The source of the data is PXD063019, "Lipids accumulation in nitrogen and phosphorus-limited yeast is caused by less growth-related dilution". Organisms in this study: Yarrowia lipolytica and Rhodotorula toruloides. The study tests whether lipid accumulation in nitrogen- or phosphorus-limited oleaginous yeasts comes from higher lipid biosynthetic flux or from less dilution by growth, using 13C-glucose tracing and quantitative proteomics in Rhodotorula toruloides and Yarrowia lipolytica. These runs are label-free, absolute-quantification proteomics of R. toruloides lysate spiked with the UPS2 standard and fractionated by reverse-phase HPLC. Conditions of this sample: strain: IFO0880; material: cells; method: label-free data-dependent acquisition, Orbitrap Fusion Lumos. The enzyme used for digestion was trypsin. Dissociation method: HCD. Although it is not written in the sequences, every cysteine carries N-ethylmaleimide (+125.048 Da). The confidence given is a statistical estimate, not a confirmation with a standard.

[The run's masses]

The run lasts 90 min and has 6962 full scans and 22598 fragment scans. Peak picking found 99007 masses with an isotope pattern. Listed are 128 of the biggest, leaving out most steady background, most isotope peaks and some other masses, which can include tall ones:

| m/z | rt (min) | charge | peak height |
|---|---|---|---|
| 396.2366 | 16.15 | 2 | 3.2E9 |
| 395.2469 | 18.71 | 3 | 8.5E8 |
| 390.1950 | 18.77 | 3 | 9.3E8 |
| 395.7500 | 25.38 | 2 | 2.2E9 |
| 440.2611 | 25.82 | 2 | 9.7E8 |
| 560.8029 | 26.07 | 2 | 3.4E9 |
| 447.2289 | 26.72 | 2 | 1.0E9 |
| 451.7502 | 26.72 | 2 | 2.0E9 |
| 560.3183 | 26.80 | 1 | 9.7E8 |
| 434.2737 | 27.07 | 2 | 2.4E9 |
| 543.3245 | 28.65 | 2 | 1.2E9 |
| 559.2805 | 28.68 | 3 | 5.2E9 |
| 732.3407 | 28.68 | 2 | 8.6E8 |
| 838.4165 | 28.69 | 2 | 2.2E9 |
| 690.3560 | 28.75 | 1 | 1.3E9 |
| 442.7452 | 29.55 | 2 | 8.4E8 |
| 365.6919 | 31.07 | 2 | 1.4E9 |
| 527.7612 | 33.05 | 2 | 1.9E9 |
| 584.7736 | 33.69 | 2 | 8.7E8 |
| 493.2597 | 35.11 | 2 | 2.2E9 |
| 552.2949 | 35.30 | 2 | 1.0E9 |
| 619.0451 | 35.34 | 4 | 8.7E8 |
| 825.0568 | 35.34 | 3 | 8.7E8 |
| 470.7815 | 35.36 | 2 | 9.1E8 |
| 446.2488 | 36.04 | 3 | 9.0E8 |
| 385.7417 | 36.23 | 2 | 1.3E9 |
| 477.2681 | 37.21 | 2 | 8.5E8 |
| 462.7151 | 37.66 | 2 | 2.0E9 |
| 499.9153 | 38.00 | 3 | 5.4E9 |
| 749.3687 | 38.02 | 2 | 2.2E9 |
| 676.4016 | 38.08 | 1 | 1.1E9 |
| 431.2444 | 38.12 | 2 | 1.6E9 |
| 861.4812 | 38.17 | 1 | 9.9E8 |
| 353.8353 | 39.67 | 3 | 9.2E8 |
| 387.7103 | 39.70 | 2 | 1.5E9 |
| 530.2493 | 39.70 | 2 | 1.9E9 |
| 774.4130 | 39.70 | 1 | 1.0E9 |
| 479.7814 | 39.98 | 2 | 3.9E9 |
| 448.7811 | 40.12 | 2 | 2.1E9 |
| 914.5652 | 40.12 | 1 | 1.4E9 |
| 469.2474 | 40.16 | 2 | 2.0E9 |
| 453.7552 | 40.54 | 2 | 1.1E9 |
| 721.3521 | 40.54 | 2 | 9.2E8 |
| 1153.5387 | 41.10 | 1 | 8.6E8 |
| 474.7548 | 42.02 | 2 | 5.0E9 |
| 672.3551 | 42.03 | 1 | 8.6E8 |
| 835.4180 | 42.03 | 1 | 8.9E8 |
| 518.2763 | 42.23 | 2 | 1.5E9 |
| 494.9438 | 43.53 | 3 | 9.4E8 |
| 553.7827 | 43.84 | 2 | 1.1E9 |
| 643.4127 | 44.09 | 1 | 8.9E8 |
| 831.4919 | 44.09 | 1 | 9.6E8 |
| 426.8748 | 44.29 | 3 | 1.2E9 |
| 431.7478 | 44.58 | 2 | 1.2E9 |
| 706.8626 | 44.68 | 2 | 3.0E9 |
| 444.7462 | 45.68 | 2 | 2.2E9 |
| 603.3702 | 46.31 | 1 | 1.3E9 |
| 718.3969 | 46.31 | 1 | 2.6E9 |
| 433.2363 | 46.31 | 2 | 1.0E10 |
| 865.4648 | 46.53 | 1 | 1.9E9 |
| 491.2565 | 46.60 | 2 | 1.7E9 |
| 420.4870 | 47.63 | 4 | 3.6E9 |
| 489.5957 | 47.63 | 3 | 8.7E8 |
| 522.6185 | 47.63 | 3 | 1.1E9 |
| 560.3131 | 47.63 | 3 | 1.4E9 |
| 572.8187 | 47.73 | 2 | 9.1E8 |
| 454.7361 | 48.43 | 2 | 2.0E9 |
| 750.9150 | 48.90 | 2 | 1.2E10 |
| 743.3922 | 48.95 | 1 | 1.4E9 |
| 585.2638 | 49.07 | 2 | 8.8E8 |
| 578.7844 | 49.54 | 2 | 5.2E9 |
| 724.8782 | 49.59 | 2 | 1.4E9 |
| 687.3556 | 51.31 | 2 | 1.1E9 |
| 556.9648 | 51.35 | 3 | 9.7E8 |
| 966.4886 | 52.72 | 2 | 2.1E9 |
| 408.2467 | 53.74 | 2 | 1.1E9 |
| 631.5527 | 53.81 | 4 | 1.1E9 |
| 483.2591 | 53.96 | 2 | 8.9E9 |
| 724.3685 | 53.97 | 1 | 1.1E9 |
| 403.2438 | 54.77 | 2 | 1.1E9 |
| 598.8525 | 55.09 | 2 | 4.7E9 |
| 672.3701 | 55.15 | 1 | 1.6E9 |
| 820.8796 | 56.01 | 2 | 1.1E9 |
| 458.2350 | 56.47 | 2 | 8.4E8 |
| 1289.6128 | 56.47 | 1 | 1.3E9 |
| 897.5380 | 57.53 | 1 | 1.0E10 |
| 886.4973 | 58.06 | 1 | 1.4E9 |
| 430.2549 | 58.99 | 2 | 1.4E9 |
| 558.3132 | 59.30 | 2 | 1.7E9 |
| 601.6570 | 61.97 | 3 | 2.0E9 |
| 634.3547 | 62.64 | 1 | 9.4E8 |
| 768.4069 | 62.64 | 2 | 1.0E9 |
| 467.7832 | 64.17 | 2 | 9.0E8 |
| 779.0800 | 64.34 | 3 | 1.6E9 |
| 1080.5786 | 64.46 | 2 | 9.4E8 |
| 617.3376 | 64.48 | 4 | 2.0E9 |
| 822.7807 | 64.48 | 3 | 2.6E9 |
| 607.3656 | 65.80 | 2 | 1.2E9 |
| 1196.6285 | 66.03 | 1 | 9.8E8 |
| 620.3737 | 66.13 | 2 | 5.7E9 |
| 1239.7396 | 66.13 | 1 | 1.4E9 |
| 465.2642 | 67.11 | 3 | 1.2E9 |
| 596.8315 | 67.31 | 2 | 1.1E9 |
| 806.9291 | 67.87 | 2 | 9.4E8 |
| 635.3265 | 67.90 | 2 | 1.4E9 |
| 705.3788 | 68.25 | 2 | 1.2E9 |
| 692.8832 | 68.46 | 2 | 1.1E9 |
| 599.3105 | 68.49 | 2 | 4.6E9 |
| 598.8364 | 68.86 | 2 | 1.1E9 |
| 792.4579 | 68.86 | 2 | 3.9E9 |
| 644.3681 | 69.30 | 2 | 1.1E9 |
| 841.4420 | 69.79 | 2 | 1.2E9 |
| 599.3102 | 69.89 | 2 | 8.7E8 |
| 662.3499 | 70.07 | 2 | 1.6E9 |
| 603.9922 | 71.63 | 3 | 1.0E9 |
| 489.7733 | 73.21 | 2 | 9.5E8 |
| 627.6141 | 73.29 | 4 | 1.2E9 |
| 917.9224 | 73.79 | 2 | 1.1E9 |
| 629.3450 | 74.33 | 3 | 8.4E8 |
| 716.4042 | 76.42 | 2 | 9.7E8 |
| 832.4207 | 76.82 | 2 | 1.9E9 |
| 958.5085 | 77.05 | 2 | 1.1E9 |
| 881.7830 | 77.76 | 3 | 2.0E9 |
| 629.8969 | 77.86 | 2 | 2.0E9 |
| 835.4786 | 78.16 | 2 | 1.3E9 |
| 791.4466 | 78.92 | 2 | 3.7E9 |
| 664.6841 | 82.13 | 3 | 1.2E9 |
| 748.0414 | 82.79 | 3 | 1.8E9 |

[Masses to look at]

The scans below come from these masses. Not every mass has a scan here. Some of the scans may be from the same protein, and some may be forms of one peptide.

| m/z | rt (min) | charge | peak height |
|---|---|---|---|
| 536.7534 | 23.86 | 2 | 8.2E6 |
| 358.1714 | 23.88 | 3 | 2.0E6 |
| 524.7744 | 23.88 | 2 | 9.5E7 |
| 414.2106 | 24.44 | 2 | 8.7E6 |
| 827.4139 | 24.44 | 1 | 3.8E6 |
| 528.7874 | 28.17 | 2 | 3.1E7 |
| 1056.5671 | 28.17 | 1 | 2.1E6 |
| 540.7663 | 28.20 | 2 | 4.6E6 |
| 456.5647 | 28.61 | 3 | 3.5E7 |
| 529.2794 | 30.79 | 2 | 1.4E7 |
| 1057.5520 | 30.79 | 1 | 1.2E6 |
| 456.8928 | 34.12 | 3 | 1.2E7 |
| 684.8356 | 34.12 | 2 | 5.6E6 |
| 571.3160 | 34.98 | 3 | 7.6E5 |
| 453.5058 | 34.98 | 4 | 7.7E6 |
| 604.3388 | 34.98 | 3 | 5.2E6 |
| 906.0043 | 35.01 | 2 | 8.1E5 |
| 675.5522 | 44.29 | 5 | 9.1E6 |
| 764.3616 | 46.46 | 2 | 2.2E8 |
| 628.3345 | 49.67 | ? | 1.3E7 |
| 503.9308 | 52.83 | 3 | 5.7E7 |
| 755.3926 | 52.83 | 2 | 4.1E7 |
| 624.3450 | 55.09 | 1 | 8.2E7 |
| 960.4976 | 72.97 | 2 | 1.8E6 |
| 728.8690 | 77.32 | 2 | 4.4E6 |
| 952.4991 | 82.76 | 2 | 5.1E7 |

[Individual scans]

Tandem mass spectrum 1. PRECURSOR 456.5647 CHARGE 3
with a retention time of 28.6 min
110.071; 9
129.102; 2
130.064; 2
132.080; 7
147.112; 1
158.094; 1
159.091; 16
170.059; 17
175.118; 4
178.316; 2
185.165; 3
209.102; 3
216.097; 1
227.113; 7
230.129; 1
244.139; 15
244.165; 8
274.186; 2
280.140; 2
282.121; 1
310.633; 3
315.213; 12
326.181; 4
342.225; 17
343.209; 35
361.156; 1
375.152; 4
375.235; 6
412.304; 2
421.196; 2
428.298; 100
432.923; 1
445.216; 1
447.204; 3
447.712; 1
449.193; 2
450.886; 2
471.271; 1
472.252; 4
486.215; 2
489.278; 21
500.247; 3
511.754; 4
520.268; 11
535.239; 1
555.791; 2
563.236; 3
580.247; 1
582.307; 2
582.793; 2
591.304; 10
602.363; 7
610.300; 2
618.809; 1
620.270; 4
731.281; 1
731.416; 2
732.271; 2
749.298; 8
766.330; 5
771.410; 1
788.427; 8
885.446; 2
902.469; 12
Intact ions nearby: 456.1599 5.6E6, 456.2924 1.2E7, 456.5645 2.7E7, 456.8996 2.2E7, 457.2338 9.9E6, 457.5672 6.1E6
Proposed sequence: WAAHNGEINTVR - 0.99
Protein: Glutamate synthase [NADH] (FGENESH: predicted gene_8.25, A0A0K3CF34)
Peak assignments: [(110.07, "imm H"), (158.09, "y1-NH3"), (159.09, "imm W"), (175.12, "y1"), (230.13, "a2"), (274.19, "y2"), (280.14, "internal AAH"), (282.12, "b5-NH3++"), (310.63, "b6-NH3++"), (375.15, "b7-NH3++"), (375.24, "y3"), (450.89, "prec-NH3+++"), (471.27, "y4-H2O"), (472.25, "y4-NH3"), (489.28, "y4"), (511.75, "y9-NH3++"), (520.27, "y9++"), (555.79, "y10++"), (563.24, "b5-NH3"), (582.31, "y11-H2O++"), (582.79, "y11-NH3++"), (591.30, "y11++"), (602.36, "y5"), (749.30, "b7-NH3"), (766.33, "b7"), (771.41, "y7-NH3"), (788.43, "y7"), (885.45, "y8-NH3"), (902.47, "y8")]

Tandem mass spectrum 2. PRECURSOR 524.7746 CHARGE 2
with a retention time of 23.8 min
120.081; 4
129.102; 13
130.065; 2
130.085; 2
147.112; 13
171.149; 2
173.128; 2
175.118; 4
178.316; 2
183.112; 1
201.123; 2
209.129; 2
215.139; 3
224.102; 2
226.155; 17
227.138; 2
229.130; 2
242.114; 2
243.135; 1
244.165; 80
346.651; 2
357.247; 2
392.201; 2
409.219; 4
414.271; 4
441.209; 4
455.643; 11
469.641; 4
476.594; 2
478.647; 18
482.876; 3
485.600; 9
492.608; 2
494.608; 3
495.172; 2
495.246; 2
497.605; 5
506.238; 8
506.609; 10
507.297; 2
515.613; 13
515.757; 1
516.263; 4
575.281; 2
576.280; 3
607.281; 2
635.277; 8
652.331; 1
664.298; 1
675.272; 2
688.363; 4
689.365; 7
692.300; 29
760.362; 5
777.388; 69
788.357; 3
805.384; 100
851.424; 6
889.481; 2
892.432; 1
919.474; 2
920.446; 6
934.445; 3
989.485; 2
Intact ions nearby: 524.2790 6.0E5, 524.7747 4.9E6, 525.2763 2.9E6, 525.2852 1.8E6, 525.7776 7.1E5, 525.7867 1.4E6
Proposed sequence: RYGEEGLPK - 0.99
Protein: Glutamate synthase [NADH] (FGENESH: predicted gene_8.25, A0A0K3CF34)
Peak assignments: [(129.10, "y1-H2O"), (130.09, "y1-NH3"), (147.11, "y1"), (226.16, "y2-H2O"), (227.14, "y2-NH3"), (244.17, "y2"), (346.65, "b6++"), (357.25, "y3"), (414.27, "y4"), (506.24, "b4"), (516.26, "prec-NH3++"), (607.28, "a5"), (635.28, "b5"), (675.27, "b6-NH3"), (692.30, "b6"), (777.39, "a7"), (788.36, "b7-NH3"), (805.38, "b7"), (892.43, "y8")]

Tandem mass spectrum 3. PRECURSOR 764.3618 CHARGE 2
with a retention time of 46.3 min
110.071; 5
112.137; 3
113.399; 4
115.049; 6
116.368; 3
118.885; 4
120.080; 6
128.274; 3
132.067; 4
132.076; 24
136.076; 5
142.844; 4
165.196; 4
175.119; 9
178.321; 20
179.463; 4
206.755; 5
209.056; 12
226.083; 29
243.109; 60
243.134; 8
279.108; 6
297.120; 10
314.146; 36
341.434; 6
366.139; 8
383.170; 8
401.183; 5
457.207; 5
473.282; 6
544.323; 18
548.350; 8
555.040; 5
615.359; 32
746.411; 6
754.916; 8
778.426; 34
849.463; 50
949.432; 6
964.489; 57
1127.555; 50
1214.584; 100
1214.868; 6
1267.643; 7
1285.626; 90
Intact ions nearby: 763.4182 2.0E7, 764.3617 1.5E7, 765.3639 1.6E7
Proposed sequence: NQASYDAYAANALR - 0.99
Protein: Glutamate synthase [NADH] (FGENESH: predicted gene_8.25, A0A0K3CF34)
Peak assignments: [(136.08, "imm Y"), (175.12, "y1"), (226.08, "b2-NH3"), (243.11, "b2"), (297.12, "b3-NH3"), (314.15, "b3"), (383.17, "b4-H2O"), (401.18, "b4"), (473.28, "y4"), (544.32, "y5"), (615.36, "y6"), (778.43, "y7"), (849.46, "y8"), (964.49, "y9"), (1127.56, "y10"), (1214.58, "y11"), (1285.63, "y12")]

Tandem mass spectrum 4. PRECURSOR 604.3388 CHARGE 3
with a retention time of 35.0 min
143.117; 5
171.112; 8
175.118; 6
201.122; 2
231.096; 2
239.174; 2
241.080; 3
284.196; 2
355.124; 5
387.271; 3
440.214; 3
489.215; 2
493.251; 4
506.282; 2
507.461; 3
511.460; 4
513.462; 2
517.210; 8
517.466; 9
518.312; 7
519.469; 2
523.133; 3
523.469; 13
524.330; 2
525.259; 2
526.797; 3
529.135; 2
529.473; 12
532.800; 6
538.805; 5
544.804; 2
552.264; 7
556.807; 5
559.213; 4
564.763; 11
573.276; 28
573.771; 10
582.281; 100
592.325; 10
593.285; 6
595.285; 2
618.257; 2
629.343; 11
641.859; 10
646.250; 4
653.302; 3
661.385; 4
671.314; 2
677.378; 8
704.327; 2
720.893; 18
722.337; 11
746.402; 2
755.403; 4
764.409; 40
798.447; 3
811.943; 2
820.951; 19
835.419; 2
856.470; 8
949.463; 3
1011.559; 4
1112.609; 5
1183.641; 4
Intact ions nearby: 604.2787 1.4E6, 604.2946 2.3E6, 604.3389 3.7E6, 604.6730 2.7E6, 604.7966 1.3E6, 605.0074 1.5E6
Proposed sequence: VAISSAVATGGVHHHLVR - 0.99
Protein: Glutamate synthase [NADH] (FGENESH: predicted gene_8.25, A0A0K3CF34)
Peak assignments: [(143.12, "a2"), (171.11, "b2"), (175.12, "y1"), (284.20, "b3"), (387.27, "y3"), (506.28, "y9++"), (524.33, "y4"), (556.81, "y10++"), (592.33, "y11++"), (641.86, "y12++"), (661.39, "y5"), (677.38, "y13++"), (720.89, "y14++"), (755.40, "y15-H2O++"), (764.41, "y15++"), (798.45, "y6"), (811.94, "y16-H2O++"), (820.95, "y16++"), (856.47, "y17++"), (1011.56, "y9"), (1112.61, "y10"), (1183.64, "y11")]

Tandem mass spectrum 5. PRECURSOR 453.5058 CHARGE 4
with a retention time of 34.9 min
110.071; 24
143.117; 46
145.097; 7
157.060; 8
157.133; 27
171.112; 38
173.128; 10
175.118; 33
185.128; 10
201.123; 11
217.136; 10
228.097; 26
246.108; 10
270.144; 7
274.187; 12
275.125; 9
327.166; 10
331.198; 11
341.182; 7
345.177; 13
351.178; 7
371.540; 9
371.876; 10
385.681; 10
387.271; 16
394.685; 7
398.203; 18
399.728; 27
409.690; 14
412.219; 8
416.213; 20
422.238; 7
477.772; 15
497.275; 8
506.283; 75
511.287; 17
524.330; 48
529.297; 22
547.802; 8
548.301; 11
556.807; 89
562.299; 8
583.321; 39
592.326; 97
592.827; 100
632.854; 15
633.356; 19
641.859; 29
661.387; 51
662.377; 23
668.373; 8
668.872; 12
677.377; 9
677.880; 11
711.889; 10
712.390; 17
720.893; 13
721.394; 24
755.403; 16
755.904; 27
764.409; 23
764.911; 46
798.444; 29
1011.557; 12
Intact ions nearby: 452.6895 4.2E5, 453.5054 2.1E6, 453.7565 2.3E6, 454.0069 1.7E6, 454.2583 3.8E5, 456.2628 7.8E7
Same neutral mass as scan 4, in a different charge state and at about the same time. Recurring here: that scan's y9, y9++, y10++, y11++, y12++, y13++, y14++ and y15++.
Proposed sequence: VAISSAVATGGVHHHLVR - 0.99
Protein: Glutamate synthase [NADH] (FGENESH: predicted gene_8.25, A0A0K3CF34)
Peak assignments: [(110.07, "imm H"), (143.12, "a2"), (157.13, "internal AI-CO"), (171.11, "b2"), (173.13, "internal IS-CO"), (175.12, "y1"), (185.13, "internal AI"), (201.12, "internal IS"), (228.10, "internal SSA-H2O"), (246.11, "internal SSA"), (274.19, "y2"), (275.13, "internal HH"), (331.20, "y5++"), (345.18, "internal SSAV"), (351.18, "internal GGVH"), (371.54, "y10+++"), (371.88, "y10+++ 13C"), (387.27, "y3"), (399.73, "y6++"), (477.77, "y8++"), (506.28, "y9++"), (511.29, "b6-H2O"), (524.33, "y4"), (529.30, "b6"), (547.80, "y10-H2O++"), (556.81, "y10++"), (583.32, "y11-H2O++"), (592.33, "y11++"), (592.83, "y11++ 13C"), (632.85, "y12-H2O++"), (633.36, "y12-H2O++ 13C"), (641.86, "y12++"), (661.39, "y5"), (668.37, "y13-H2O++"), (668.87, "y13-H2O++ 13C"), (677.38, "y13++"), (677.88, "y13++ 13C"), (711.89, "y14-H2O++"), (712.39, "y14-H2O++ 13C"), (720.89, "y14++"), (755.40, "y15-H2O++"), (755.90, "y15-H2O++ 13C"), (764.41, "y15++"), (798.44, "y6"), (1011.56, "y9")]

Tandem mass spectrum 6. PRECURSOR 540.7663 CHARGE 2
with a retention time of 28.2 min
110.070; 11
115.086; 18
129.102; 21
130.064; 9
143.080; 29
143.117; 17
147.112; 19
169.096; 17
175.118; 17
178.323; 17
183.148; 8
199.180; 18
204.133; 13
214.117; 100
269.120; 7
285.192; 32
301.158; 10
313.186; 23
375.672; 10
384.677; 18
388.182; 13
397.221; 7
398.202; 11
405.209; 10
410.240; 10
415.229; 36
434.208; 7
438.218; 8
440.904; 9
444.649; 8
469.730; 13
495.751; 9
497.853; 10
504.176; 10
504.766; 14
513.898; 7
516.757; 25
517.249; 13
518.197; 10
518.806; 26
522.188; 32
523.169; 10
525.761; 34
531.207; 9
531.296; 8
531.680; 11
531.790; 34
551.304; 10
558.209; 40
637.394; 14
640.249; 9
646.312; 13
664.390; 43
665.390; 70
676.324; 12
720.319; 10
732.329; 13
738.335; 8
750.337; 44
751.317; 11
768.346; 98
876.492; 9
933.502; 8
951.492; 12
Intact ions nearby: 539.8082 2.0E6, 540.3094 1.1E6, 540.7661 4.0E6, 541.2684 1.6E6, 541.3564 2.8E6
Proposed sequence: AAAVPIENGSK with an aluminium ion in place of three protons (+23.958 Da); the site is not settled - 0.90
Protein: Glutamate synthase [NADH] (FGENESH: predicted gene_8.25, A0A0K3CF34)
Peak assignments: [(115.09, "a2"), (129.10, "y1-H2O"), (143.08, "b2"), (147.11, "y1"), (214.12, "b3"), (285.19, "a4"), (313.19, "b4"), (375.67, "y7-H2O++"), (384.68, "y7++"), (388.18, "y4-NH3"), (405.21, "y4"), (410.24, "b5"), (434.21, "y8++"), (469.73, "y9++"), (558.21, "y5"), (676.32, "b7"), (750.34, "y7-H2O"), (751.32, "y7-NH3"), (768.35, "y7")]

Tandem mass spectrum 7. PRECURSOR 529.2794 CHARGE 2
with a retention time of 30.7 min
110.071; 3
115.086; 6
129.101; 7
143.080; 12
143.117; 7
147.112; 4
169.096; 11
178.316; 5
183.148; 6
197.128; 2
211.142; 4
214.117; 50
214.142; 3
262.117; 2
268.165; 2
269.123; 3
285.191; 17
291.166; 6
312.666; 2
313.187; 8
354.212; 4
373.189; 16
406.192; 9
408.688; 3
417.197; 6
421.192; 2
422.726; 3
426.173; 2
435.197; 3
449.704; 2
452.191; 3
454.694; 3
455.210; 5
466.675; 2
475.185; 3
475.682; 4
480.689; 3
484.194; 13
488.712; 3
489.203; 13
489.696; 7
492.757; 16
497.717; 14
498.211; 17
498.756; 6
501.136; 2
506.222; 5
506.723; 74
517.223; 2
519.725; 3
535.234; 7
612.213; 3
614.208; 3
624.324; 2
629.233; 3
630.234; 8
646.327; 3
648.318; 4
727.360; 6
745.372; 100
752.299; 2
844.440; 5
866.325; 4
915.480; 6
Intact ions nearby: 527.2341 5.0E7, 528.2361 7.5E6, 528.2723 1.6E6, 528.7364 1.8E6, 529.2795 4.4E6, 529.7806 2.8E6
Relative to scan 6, this peptide measures about 22.97 Da lighter. Shared peaks include scan 6's b2, b3, b4 and y1. Shifted by that mass, divided by the ion's charge: scan 6's y5 to 535.23, y7 to 745.37, y7++ to 373.19, y8++ to 422.73.
Proposed sequence: AAAVPIEN[Deamidated]GSK - 0.99
Protein: Glutamate synthase [NADH] (FGENESH: predicted gene_8.25, A0A0K3CF34)
Peak assignments: [(115.09, "a2"), (129.10, "y1-H2O"), (143.08, "b2"), (147.11, "y1"), (183.15, "internal PI-CO"), (197.13, "internal VP"), (211.14, "internal PI"), (214.12, "b3"), (268.17, "internal AVP"), (285.19, "a4"), (291.17, "y3"), (313.19, "b4"), (373.19, "y7++"), (406.19, "y4"), (422.73, "y8++"), (455.21, "internal PIEN[Deamidated]"), (517.22, "y5-H2O"), (535.23, "y5"), (648.32, "y6"), (727.36, "y7-H2O"), (745.37, "y7"), (844.44, "y8"), (915.48, "y9")]

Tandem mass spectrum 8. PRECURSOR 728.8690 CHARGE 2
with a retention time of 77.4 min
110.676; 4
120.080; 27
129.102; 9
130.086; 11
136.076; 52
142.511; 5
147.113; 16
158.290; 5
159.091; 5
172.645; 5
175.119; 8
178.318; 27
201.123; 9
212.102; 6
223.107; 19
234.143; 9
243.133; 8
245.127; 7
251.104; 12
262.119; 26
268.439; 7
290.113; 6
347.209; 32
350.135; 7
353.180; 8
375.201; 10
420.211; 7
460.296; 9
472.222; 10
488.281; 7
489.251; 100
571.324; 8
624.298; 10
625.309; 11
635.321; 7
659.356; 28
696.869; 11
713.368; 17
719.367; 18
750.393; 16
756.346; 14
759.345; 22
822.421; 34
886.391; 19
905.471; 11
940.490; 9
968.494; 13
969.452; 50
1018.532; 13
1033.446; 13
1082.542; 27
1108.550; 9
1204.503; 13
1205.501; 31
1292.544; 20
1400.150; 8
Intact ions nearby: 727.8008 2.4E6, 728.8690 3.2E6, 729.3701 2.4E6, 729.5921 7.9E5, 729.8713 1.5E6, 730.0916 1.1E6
Proposed sequence: FGGLLM[Oxidation]YGIPNMK - 0.99
Protein: Glutamate synthase [NADH] (FGENESH: predicted gene_8.25, A0A0K3CF34)
Peak assignments: [(120.08, "imm F"), (129.10, "y1-H2O"), (130.09, "y1-NH3"), (136.08, "imm Y"), (147.11, "y1"), (212.10, "internal PN"), (262.12, "b3"), (347.21, "a4"), (375.20, "b4"), (460.30, "a5"), (472.22, "y4-NH3"), (488.28, "b5"), (489.25, "y4"), (571.32, "b6-CH4SO"), (635.32, "b6"), (659.36, "y6"), (696.87, "prec-CH4SO++"), (822.42, "y7"), (968.49, "b9"), (969.45, "y8"), (1082.54, "y9")]

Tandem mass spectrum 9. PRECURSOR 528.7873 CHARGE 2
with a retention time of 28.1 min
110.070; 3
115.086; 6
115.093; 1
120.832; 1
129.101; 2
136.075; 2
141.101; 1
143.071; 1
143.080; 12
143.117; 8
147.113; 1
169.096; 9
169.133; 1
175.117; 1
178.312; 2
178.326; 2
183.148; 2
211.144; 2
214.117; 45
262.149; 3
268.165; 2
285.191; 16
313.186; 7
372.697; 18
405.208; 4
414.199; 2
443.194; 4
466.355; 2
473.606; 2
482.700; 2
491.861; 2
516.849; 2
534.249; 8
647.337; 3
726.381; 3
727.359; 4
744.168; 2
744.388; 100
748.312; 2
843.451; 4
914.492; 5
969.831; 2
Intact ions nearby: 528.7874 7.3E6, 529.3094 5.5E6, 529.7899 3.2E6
Compared with scan 7, the neutral mass is about 0.98 Da lighter. Recurring here: scan 7's b2, b3, b4 and y1. Moved by the same mass, divided by the ion's charge: scan 7's y4 to 405.21, y5 to 534.25, y6 to 647.34, y7 to 744.39, y7++ to 372.70.
Proposed sequence: AAAVPIENGSK - 0.99
Protein: Glutamate synthase [NADH] (FGENESH: predicted gene_8.25, A0A0K3CF34)
Peak assignments: [(115.09, "a2"), (129.10, "y1-H2O"), (143.08, "b2"), (147.11, "y1"), (183.15, "internal PI-CO"), (211.14, "internal PI"), (214.12, "b3"), (268.17, "internal AVP"), (285.19, "a4"), (313.19, "b4"), (372.70, "y7++"), (405.21, "y4"), (414.20, "internal IENG"), (534.25, "y5"), (647.34, "y6"), (726.38, "y7-H2O"), (727.36, "y7-NH3"), (744.39, "y7"), (843.45, "y8"), (914.49, "y9")]

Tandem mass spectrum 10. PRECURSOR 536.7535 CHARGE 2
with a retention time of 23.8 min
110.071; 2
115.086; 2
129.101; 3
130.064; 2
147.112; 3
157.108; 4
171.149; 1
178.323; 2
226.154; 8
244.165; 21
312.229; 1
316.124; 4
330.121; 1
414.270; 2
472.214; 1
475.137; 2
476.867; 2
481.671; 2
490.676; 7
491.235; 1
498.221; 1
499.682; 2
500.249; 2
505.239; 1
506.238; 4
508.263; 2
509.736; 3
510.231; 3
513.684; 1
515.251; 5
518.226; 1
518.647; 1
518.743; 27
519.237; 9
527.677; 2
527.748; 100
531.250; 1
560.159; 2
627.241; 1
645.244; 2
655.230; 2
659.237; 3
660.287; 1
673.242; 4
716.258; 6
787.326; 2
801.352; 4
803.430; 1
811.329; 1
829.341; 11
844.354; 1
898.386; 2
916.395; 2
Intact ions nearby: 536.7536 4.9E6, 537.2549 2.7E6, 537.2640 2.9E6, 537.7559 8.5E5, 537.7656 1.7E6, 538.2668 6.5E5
Against scan 2, this peptide measures about 23.96 Da heavier. Recurring here: that scan's b4, y1, y2 and y4. Shifted by that mass: that scan's b5 to 659.24, b6 to 716.26, b7 to 829.34, y8 to 916.40.
Proposed sequence: RYGEEGLPK and an aluminium ion in place of three protons (+23.958 Da), position not fixed by the fragments - 0.90
Protein: Glutamate synthase [NADH] (FGENESH: predicted gene_8.25, A0A0K3CF34)
Peak assignments: [(129.10, "y1-H2O"), (147.11, "y1"), (226.15, "y2-H2O"), (244.17, "y2"), (330.12, "b5++"), (414.27, "y4"), (506.24, "b4"), (527.75, "prec-H2O++"), (659.24, "b5"), (716.26, "b6"), (811.33, "b7-H2O"), (829.34, "b7"), (898.39, "y8-H2O"), (916.40, "y8")]

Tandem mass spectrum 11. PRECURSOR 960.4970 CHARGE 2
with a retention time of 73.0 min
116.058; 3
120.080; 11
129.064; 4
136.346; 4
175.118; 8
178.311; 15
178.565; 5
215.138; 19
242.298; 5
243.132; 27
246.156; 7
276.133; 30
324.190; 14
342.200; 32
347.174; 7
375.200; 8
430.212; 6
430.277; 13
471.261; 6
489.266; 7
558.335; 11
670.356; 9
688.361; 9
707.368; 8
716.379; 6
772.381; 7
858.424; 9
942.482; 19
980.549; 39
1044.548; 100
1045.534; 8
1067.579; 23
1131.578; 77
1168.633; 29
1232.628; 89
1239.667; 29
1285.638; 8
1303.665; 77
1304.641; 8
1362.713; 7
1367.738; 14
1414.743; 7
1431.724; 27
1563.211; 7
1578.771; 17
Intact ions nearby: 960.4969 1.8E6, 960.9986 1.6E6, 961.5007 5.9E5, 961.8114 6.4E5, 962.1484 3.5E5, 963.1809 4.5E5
Proposed sequence: EIVFQATSPEM[Oxidation]IQALAR - 0.99
Protein: Peptide hydrolase (FGENESH: predicted gene_2.477, A0A0K3C9W7)
Peak assignments: [(120.08, "imm F"), (175.12, "y1"), (215.14, "a2"), (243.13, "b2"), (246.16, "y2"), (276.13, "internal FQ"), (324.19, "b3-H2O"), (342.20, "b3"), (375.20, "internal VFQ"), (430.28, "y4"), (471.26, "b4-H2O"), (489.27, "b4"), (558.34, "y5"), (670.36, "b6-H2O"), (688.36, "b6"), (707.37, "y13-H2O++"), (772.38, "b7-NH3"), (858.42, "b8-H2O"), (980.55, "y9-CH4SO"), (1044.55, "y9"), (1067.58, "y10-CH4SO"), (1131.58, "y10"), (1168.63, "y11-CH4SO"), (1232.63, "y11"), (1239.67, "y12-CH4SO"), (1285.64, "y12-H2O"), (1303.67, "y12"), (1431.72, "y13"), (1578.77, "y14")]

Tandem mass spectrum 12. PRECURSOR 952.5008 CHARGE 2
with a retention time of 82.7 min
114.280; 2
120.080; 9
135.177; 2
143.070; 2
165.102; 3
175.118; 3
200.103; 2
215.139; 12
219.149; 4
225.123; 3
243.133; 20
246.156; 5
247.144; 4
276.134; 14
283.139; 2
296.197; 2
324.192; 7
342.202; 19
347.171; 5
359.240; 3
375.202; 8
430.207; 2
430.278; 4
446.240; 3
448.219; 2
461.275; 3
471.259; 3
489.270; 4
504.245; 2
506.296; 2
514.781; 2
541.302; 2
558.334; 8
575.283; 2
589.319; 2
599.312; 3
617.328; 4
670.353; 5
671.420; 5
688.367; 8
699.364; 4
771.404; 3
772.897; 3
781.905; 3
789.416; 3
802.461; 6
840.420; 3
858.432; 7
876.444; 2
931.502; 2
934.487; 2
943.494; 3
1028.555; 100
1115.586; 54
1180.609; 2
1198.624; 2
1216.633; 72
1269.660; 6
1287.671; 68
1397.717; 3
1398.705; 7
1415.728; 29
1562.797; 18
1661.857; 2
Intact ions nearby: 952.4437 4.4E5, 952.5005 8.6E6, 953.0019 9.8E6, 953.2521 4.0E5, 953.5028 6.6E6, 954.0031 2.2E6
Compared with scan 11, this peptide measures about 15.99 Da lighter. Shared peaks include that scan's b2, b3, b4, b6, y1, y2, y4 and y5. Moved by the same mass: scan 11's y9 to 1028.56, y10 to 1115.59, y11 to 1216.63, y12 to 1287.67, y13 to 1415.73.
Proposed sequence: EIVFQATSPEMIQALAR - 0.99
Protein: Peptide hydrolase (FGENESH: predicted gene_2.477, A0A0K3C9W7)
Peak assignments: [(120.08, "imm F"), (175.12, "y1"), (200.10, "internal QA"), (215.14, "a2"), (219.15, "internal VF-CO"), (225.12, "b2-H2O"), (243.13, "b2"), (246.16, "y2"), (247.14, "internal VF"), (276.13, "internal FQ"), (324.19, "b3-H2O"), (342.20, "b3"), (347.17, "internal FQA"), (359.24, "y3"), (375.20, "internal VFQ"), (430.28, "y4"), (446.24, "internal VFQA"), (448.22, "internal FQAT"), (461.28, "a4"), (471.26, "b4-H2O"), (489.27, "b4"), (514.78, "y9++"), (558.33, "y5"), (599.31, "b5-H2O"), (617.33, "b5"), (670.35, "b6-H2O"), (671.42, "y6"), (688.37, "b6"), (699.36, "y13-H2O++"), (771.40, "b7-H2O"), (772.90, "y14-H2O++"), (781.91, "y14++"), (789.42, "b7"), (802.46, "y7"), (858.43, "b8-H2O"), (876.44, "b8"), (931.50, "y8"), (943.49, "prec-H2O++"), (1028.56, "y9"), (1115.59, "y10"), (1198.62, "y11-H2O"), (1216.63, "y11"), (1269.66, "y12-H2O"), (1287.67, "y12"), (1397.72, "y13-H2O"), (1398.71, "y13-NH3"), (1415.73, "y13"), (1562.80, "y14"), (1661.86, "y15")]

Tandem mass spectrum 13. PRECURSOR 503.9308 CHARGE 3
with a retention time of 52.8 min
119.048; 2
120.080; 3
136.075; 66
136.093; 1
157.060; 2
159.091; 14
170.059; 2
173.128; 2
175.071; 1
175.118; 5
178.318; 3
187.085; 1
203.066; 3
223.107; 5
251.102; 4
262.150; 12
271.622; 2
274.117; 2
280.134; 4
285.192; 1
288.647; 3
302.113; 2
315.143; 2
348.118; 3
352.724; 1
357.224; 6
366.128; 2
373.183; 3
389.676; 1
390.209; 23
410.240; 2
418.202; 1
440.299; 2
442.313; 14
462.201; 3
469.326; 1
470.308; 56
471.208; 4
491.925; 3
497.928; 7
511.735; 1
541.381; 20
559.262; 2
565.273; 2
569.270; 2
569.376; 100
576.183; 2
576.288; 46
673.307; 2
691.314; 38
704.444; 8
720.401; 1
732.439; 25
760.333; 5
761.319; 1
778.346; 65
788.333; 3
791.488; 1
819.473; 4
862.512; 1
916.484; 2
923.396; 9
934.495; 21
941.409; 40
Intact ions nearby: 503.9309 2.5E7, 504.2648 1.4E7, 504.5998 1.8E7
Proposed sequence: RLSIVYSDWQSR - 0.99
Protein: Glutamate synthase [NADH] (FGENESH: predicted gene_8.25, A0A0K3CF34)
Peak assignments: [(136.08, "imm Y"), (159.09, "imm W"), (175.07, "internal SD-CO"), (175.12, "y1"), (203.07, "internal SD"), (223.11, "internal YS-CO"), (251.10, "internal YS"), (262.15, "y2"), (274.12, "internal DW-CO"), (280.13, "y4-NH3++"), (285.19, "b5++"), (288.65, "y4++"), (302.11, "internal DW"), (315.14, "internal WQ"), (348.12, "internal YSD-H2O"), (357.22, "b3"), (366.13, "internal YSD"), (373.18, "y3-NH3"), (389.68, "y6++"), (390.21, "y3"), (410.24, "b7++"), (442.31, "a4"), (462.20, "y7-H2O++"), (470.31, "b4"), (471.21, "y7++"), (497.93, "prec-H2O+++"), (511.74, "y8-H2O++"), (541.38, "a5"), (559.26, "y4-NH3"), (569.38, "b5"), (576.29, "y4"), (673.31, "y5-H2O"), (691.31, "y5"), (704.44, "a6"), (732.44, "b6"), (760.33, "y6-H2O"), (761.32, "y6-NH3"), (778.35, "y6"), (819.47, "b7"), (916.48, "b8-H2O"), (923.40, "y7-H2O"), (934.50, "b8"), (941.41, "y7")]

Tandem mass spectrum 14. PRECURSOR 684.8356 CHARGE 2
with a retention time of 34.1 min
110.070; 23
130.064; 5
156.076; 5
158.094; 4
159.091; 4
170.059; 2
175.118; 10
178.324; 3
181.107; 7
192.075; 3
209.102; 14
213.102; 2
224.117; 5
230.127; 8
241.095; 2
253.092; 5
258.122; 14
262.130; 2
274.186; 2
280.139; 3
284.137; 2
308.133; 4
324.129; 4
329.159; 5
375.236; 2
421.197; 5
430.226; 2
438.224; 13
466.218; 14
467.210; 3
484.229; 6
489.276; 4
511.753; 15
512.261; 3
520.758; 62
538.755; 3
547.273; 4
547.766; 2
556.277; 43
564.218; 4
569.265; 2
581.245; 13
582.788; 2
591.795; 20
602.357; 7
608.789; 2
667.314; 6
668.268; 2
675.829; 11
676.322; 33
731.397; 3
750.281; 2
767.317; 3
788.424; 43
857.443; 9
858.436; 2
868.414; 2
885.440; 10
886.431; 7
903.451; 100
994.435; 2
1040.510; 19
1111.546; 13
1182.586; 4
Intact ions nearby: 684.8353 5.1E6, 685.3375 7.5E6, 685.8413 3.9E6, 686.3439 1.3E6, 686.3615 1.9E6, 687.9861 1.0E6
Against scan 1, this peptide measures about 0.98 Da heavier. The peaks in common include scan 1's y1, y2, y3, y4, y5 and y7. Shifted by that mass, divided by the ion's charge: scan 1's y8 to 903.45, y9++ to 520.76, y10++ to 556.28, y11++ to 591.80.
Proposed sequence: WAAHN[Deamidated]GEINTVR - 0.99
Protein: Glutamate synthase [NADH] (FGENESH: predicted gene_8.25, A0A0K3CF34)
Peak assignments: [(110.07, "imm H"), (158.09, "y1-NH3"), (159.09, "imm W"), (175.12, "y1"), (181.11, "internal AH-CO"), (209.10, "internal AH"), (230.13, "a2"), (253.09, "internal HN[Deamidated]"), (258.12, "b2"), (274.19, "y2"), (280.14, "internal AAH"), (324.13, "internal AHN[Deamidated]"), (329.16, "b3"), (375.24, "y3"), (438.22, "a4"), (466.22, "b4"), (489.28, "y4"), (511.75, "y9-H2O++"), (520.76, "y9++"), (547.27, "y10-H2O++"), (547.77, "y10-NH3++"), (556.28, "y10++"), (564.22, "b5-NH3"), (581.25, "b5"), (582.79, "y11-H2O++"), (591.80, "y11++"), (602.36, "y5"), (675.83, "prec-H2O++"), (676.32, "prec-NH3++"), (731.40, "y6"), (750.28, "b7-NH3"), (788.42, "y7"), (885.44, "y8-H2O"), (886.43, "y8-NH3"), (903.45, "y8"), (994.44, "b9"), (1040.51, "y9"), (1111.55, "y10"), (1182.59, "y11")]

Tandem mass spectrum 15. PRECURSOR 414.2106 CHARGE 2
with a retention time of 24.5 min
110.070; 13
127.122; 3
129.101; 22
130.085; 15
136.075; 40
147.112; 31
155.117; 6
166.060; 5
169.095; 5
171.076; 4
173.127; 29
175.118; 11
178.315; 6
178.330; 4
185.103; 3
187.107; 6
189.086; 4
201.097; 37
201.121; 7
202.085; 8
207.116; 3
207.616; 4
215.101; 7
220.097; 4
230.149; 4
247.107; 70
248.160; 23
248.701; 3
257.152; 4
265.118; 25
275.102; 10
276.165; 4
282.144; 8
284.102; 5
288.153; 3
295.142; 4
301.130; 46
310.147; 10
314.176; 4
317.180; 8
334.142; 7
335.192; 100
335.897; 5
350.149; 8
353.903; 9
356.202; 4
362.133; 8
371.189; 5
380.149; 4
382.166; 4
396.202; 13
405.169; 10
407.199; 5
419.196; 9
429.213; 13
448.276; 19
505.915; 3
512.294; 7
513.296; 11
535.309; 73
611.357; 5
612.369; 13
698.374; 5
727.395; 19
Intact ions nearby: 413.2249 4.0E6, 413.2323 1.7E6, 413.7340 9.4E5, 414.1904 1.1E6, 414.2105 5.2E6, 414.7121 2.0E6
Proposed sequence: EYSISTK - 0.99
Protein: Glutamate synthase [NADH] (FGENESH: predicted gene_8.25, A0A0K3CF34)
Peak assignments: [(129.10, "y1-H2O"), (130.09, "y1-NH3"), (136.08, "imm Y"), (147.11, "y1"), (171.08, "internal ST-H2O"), (189.09, "internal ST"), (230.15, "y2-H2O"), (248.16, "y2"), (265.12, "a2"), (275.10, "b2-H2O"), (288.15, "internal SIS"), (317.18, "y3-H2O"), (335.19, "y3"), (362.13, "b3-H2O"), (380.15, "b3"), (448.28, "y4"), (535.31, "y5"), (698.37, "y6")]

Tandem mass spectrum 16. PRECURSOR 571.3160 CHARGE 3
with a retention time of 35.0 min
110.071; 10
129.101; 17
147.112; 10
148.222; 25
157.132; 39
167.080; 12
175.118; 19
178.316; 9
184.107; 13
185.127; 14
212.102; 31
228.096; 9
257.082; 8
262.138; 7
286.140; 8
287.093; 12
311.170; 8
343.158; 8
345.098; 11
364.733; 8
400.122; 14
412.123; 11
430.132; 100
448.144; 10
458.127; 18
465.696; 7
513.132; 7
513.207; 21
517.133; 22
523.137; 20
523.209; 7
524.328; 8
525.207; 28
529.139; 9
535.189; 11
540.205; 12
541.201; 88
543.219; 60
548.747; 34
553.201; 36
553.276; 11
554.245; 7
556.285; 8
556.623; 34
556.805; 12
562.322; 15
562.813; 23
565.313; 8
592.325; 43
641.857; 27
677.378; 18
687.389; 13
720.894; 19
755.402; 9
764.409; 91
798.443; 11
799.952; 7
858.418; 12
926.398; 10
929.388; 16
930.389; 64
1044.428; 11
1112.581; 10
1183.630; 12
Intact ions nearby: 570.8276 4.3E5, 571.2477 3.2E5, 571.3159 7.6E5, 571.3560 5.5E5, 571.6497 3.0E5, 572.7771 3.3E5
Compared with scan 5, this peptide measures about 99.07 Da lighter. Recurring here: scan 5's y4, y6, y10++, y11++, y12++, y13++, y14++ and y15++.
Proposed sequence: AISSAVATGGVHHHLVR - 0.99
Protein: Glutamate synthase [NADH] (FGENESH: predicted gene_8.25, A0A0K3CF34)
Peak assignments: [(110.07, "imm H"), (157.13, "a2"), (175.12, "y1"), (185.13, "b2"), (524.33, "y4"), (556.81, "y10++"), (565.31, "prec-H2O+++"), (592.33, "y11++"), (641.86, "y12++"), (677.38, "y13++"), (720.89, "y14++"), (755.40, "y15-H2O++"), (764.41, "y15++"), (798.44, "y6"), (1183.63, "y11")]

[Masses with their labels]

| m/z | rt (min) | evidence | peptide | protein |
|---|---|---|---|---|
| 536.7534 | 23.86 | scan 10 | RYGEEGLPK plus an aluminium ion in place of three protons (+23.958 Da), site not determined | Glutamate synthase [NADH] (A0A0K3CF34) |
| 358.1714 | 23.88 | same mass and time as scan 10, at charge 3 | RYGEEGLPK with an aluminium ion in place of three protons (+23.958 Da); the site is not settled | Glutamate synthase [NADH] (A0A0K3CF34) |
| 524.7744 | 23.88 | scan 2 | RYGEEGLPK | Glutamate synthase [NADH] (A0A0K3CF34) |
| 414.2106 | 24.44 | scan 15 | EYSISTK | Glutamate synthase [NADH] (A0A0K3CF34) |
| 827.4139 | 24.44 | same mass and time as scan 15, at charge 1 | EYSISTK | Glutamate synthase [NADH] (A0A0K3CF34) |
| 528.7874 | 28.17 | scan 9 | AAAVPIENGSK | Glutamate synthase [NADH] (A0A0K3CF34) |
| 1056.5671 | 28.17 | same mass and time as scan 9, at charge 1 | AAAVPIENGSK | Glutamate synthase [NADH] (A0A0K3CF34) |
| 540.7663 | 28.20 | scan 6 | AAAVPIENGSK + an aluminium ion in place of three protons (+23.958 Da) (site open) | Glutamate synthase [NADH] (A0A0K3CF34) |
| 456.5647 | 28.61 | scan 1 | WAAHNGEINTVR | Glutamate synthase [NADH] (A0A0K3CF34) |
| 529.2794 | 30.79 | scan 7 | AAAVPIEN[Deamidated]GSK | Glutamate synthase [NADH] (A0A0K3CF34) |
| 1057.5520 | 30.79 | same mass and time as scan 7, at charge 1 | AAAVPIEN[Deamidated]GSK | Glutamate synthase [NADH] (A0A0K3CF34) |
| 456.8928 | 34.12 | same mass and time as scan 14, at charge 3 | WAAHN[Deamidated]GEINTVR | Glutamate synthase [NADH] (A0A0K3CF34) |
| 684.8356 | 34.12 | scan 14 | WAAHN[Deamidated]GEINTVR | Glutamate synthase [NADH] (A0A0K3CF34) |
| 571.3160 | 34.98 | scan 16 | AISSAVATGGVHHHLVR | Glutamate synthase [NADH] (A0A0K3CF34) |
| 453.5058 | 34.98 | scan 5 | VAISSAVATGGVHHHLVR | Glutamate synthase [NADH] (A0A0K3CF34) |
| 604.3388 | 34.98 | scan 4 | VAISSAVATGGVHHHLVR | Glutamate synthase [NADH] (A0A0K3CF34) |
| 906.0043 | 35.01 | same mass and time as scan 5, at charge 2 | VAISSAVATGGVHHHLVR | Glutamate synthase [NADH] (A0A0K3CF34) |
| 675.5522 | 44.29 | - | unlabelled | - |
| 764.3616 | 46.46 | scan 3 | NQASYDAYAANALR | Glutamate synthase [NADH] (A0A0K3CF34) |
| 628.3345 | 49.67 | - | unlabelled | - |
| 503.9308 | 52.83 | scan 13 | RLSIVYSDWQSR | Glutamate synthase [NADH] (A0A0K3CF34) |
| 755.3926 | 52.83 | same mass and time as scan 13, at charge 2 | RLSIVYSDWQSR | Glutamate synthase [NADH] (A0A0K3CF34) |
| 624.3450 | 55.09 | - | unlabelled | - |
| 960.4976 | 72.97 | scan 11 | EIVFQATSPEM[Oxidation]IQALAR | Peptide hydrolase (A0A0K3C9W7) |
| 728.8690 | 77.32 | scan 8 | FGGLLM[Oxidation]YGIPNMK | Glutamate synthase [NADH] (A0A0K3CF34) |
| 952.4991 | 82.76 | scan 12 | EIVFQATSPEMIQALAR | Peptide hydrolase (A0A0K3C9W7) |

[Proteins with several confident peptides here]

- Scans 1, 2, 3, 4, 5, 6, 7, 8, 9, 10, 13, 14, 15 and 16: 9 peptides of Glutamate synthase [NADH] (FGENESH: predicted gene_8.25, A0A0K3CF34). These scans cover residues 323-334, 662-673, 722-739, 917-930, 1369-1377, 1616-1626, 1831-1843 and 2008-2014 of its 2169 residues.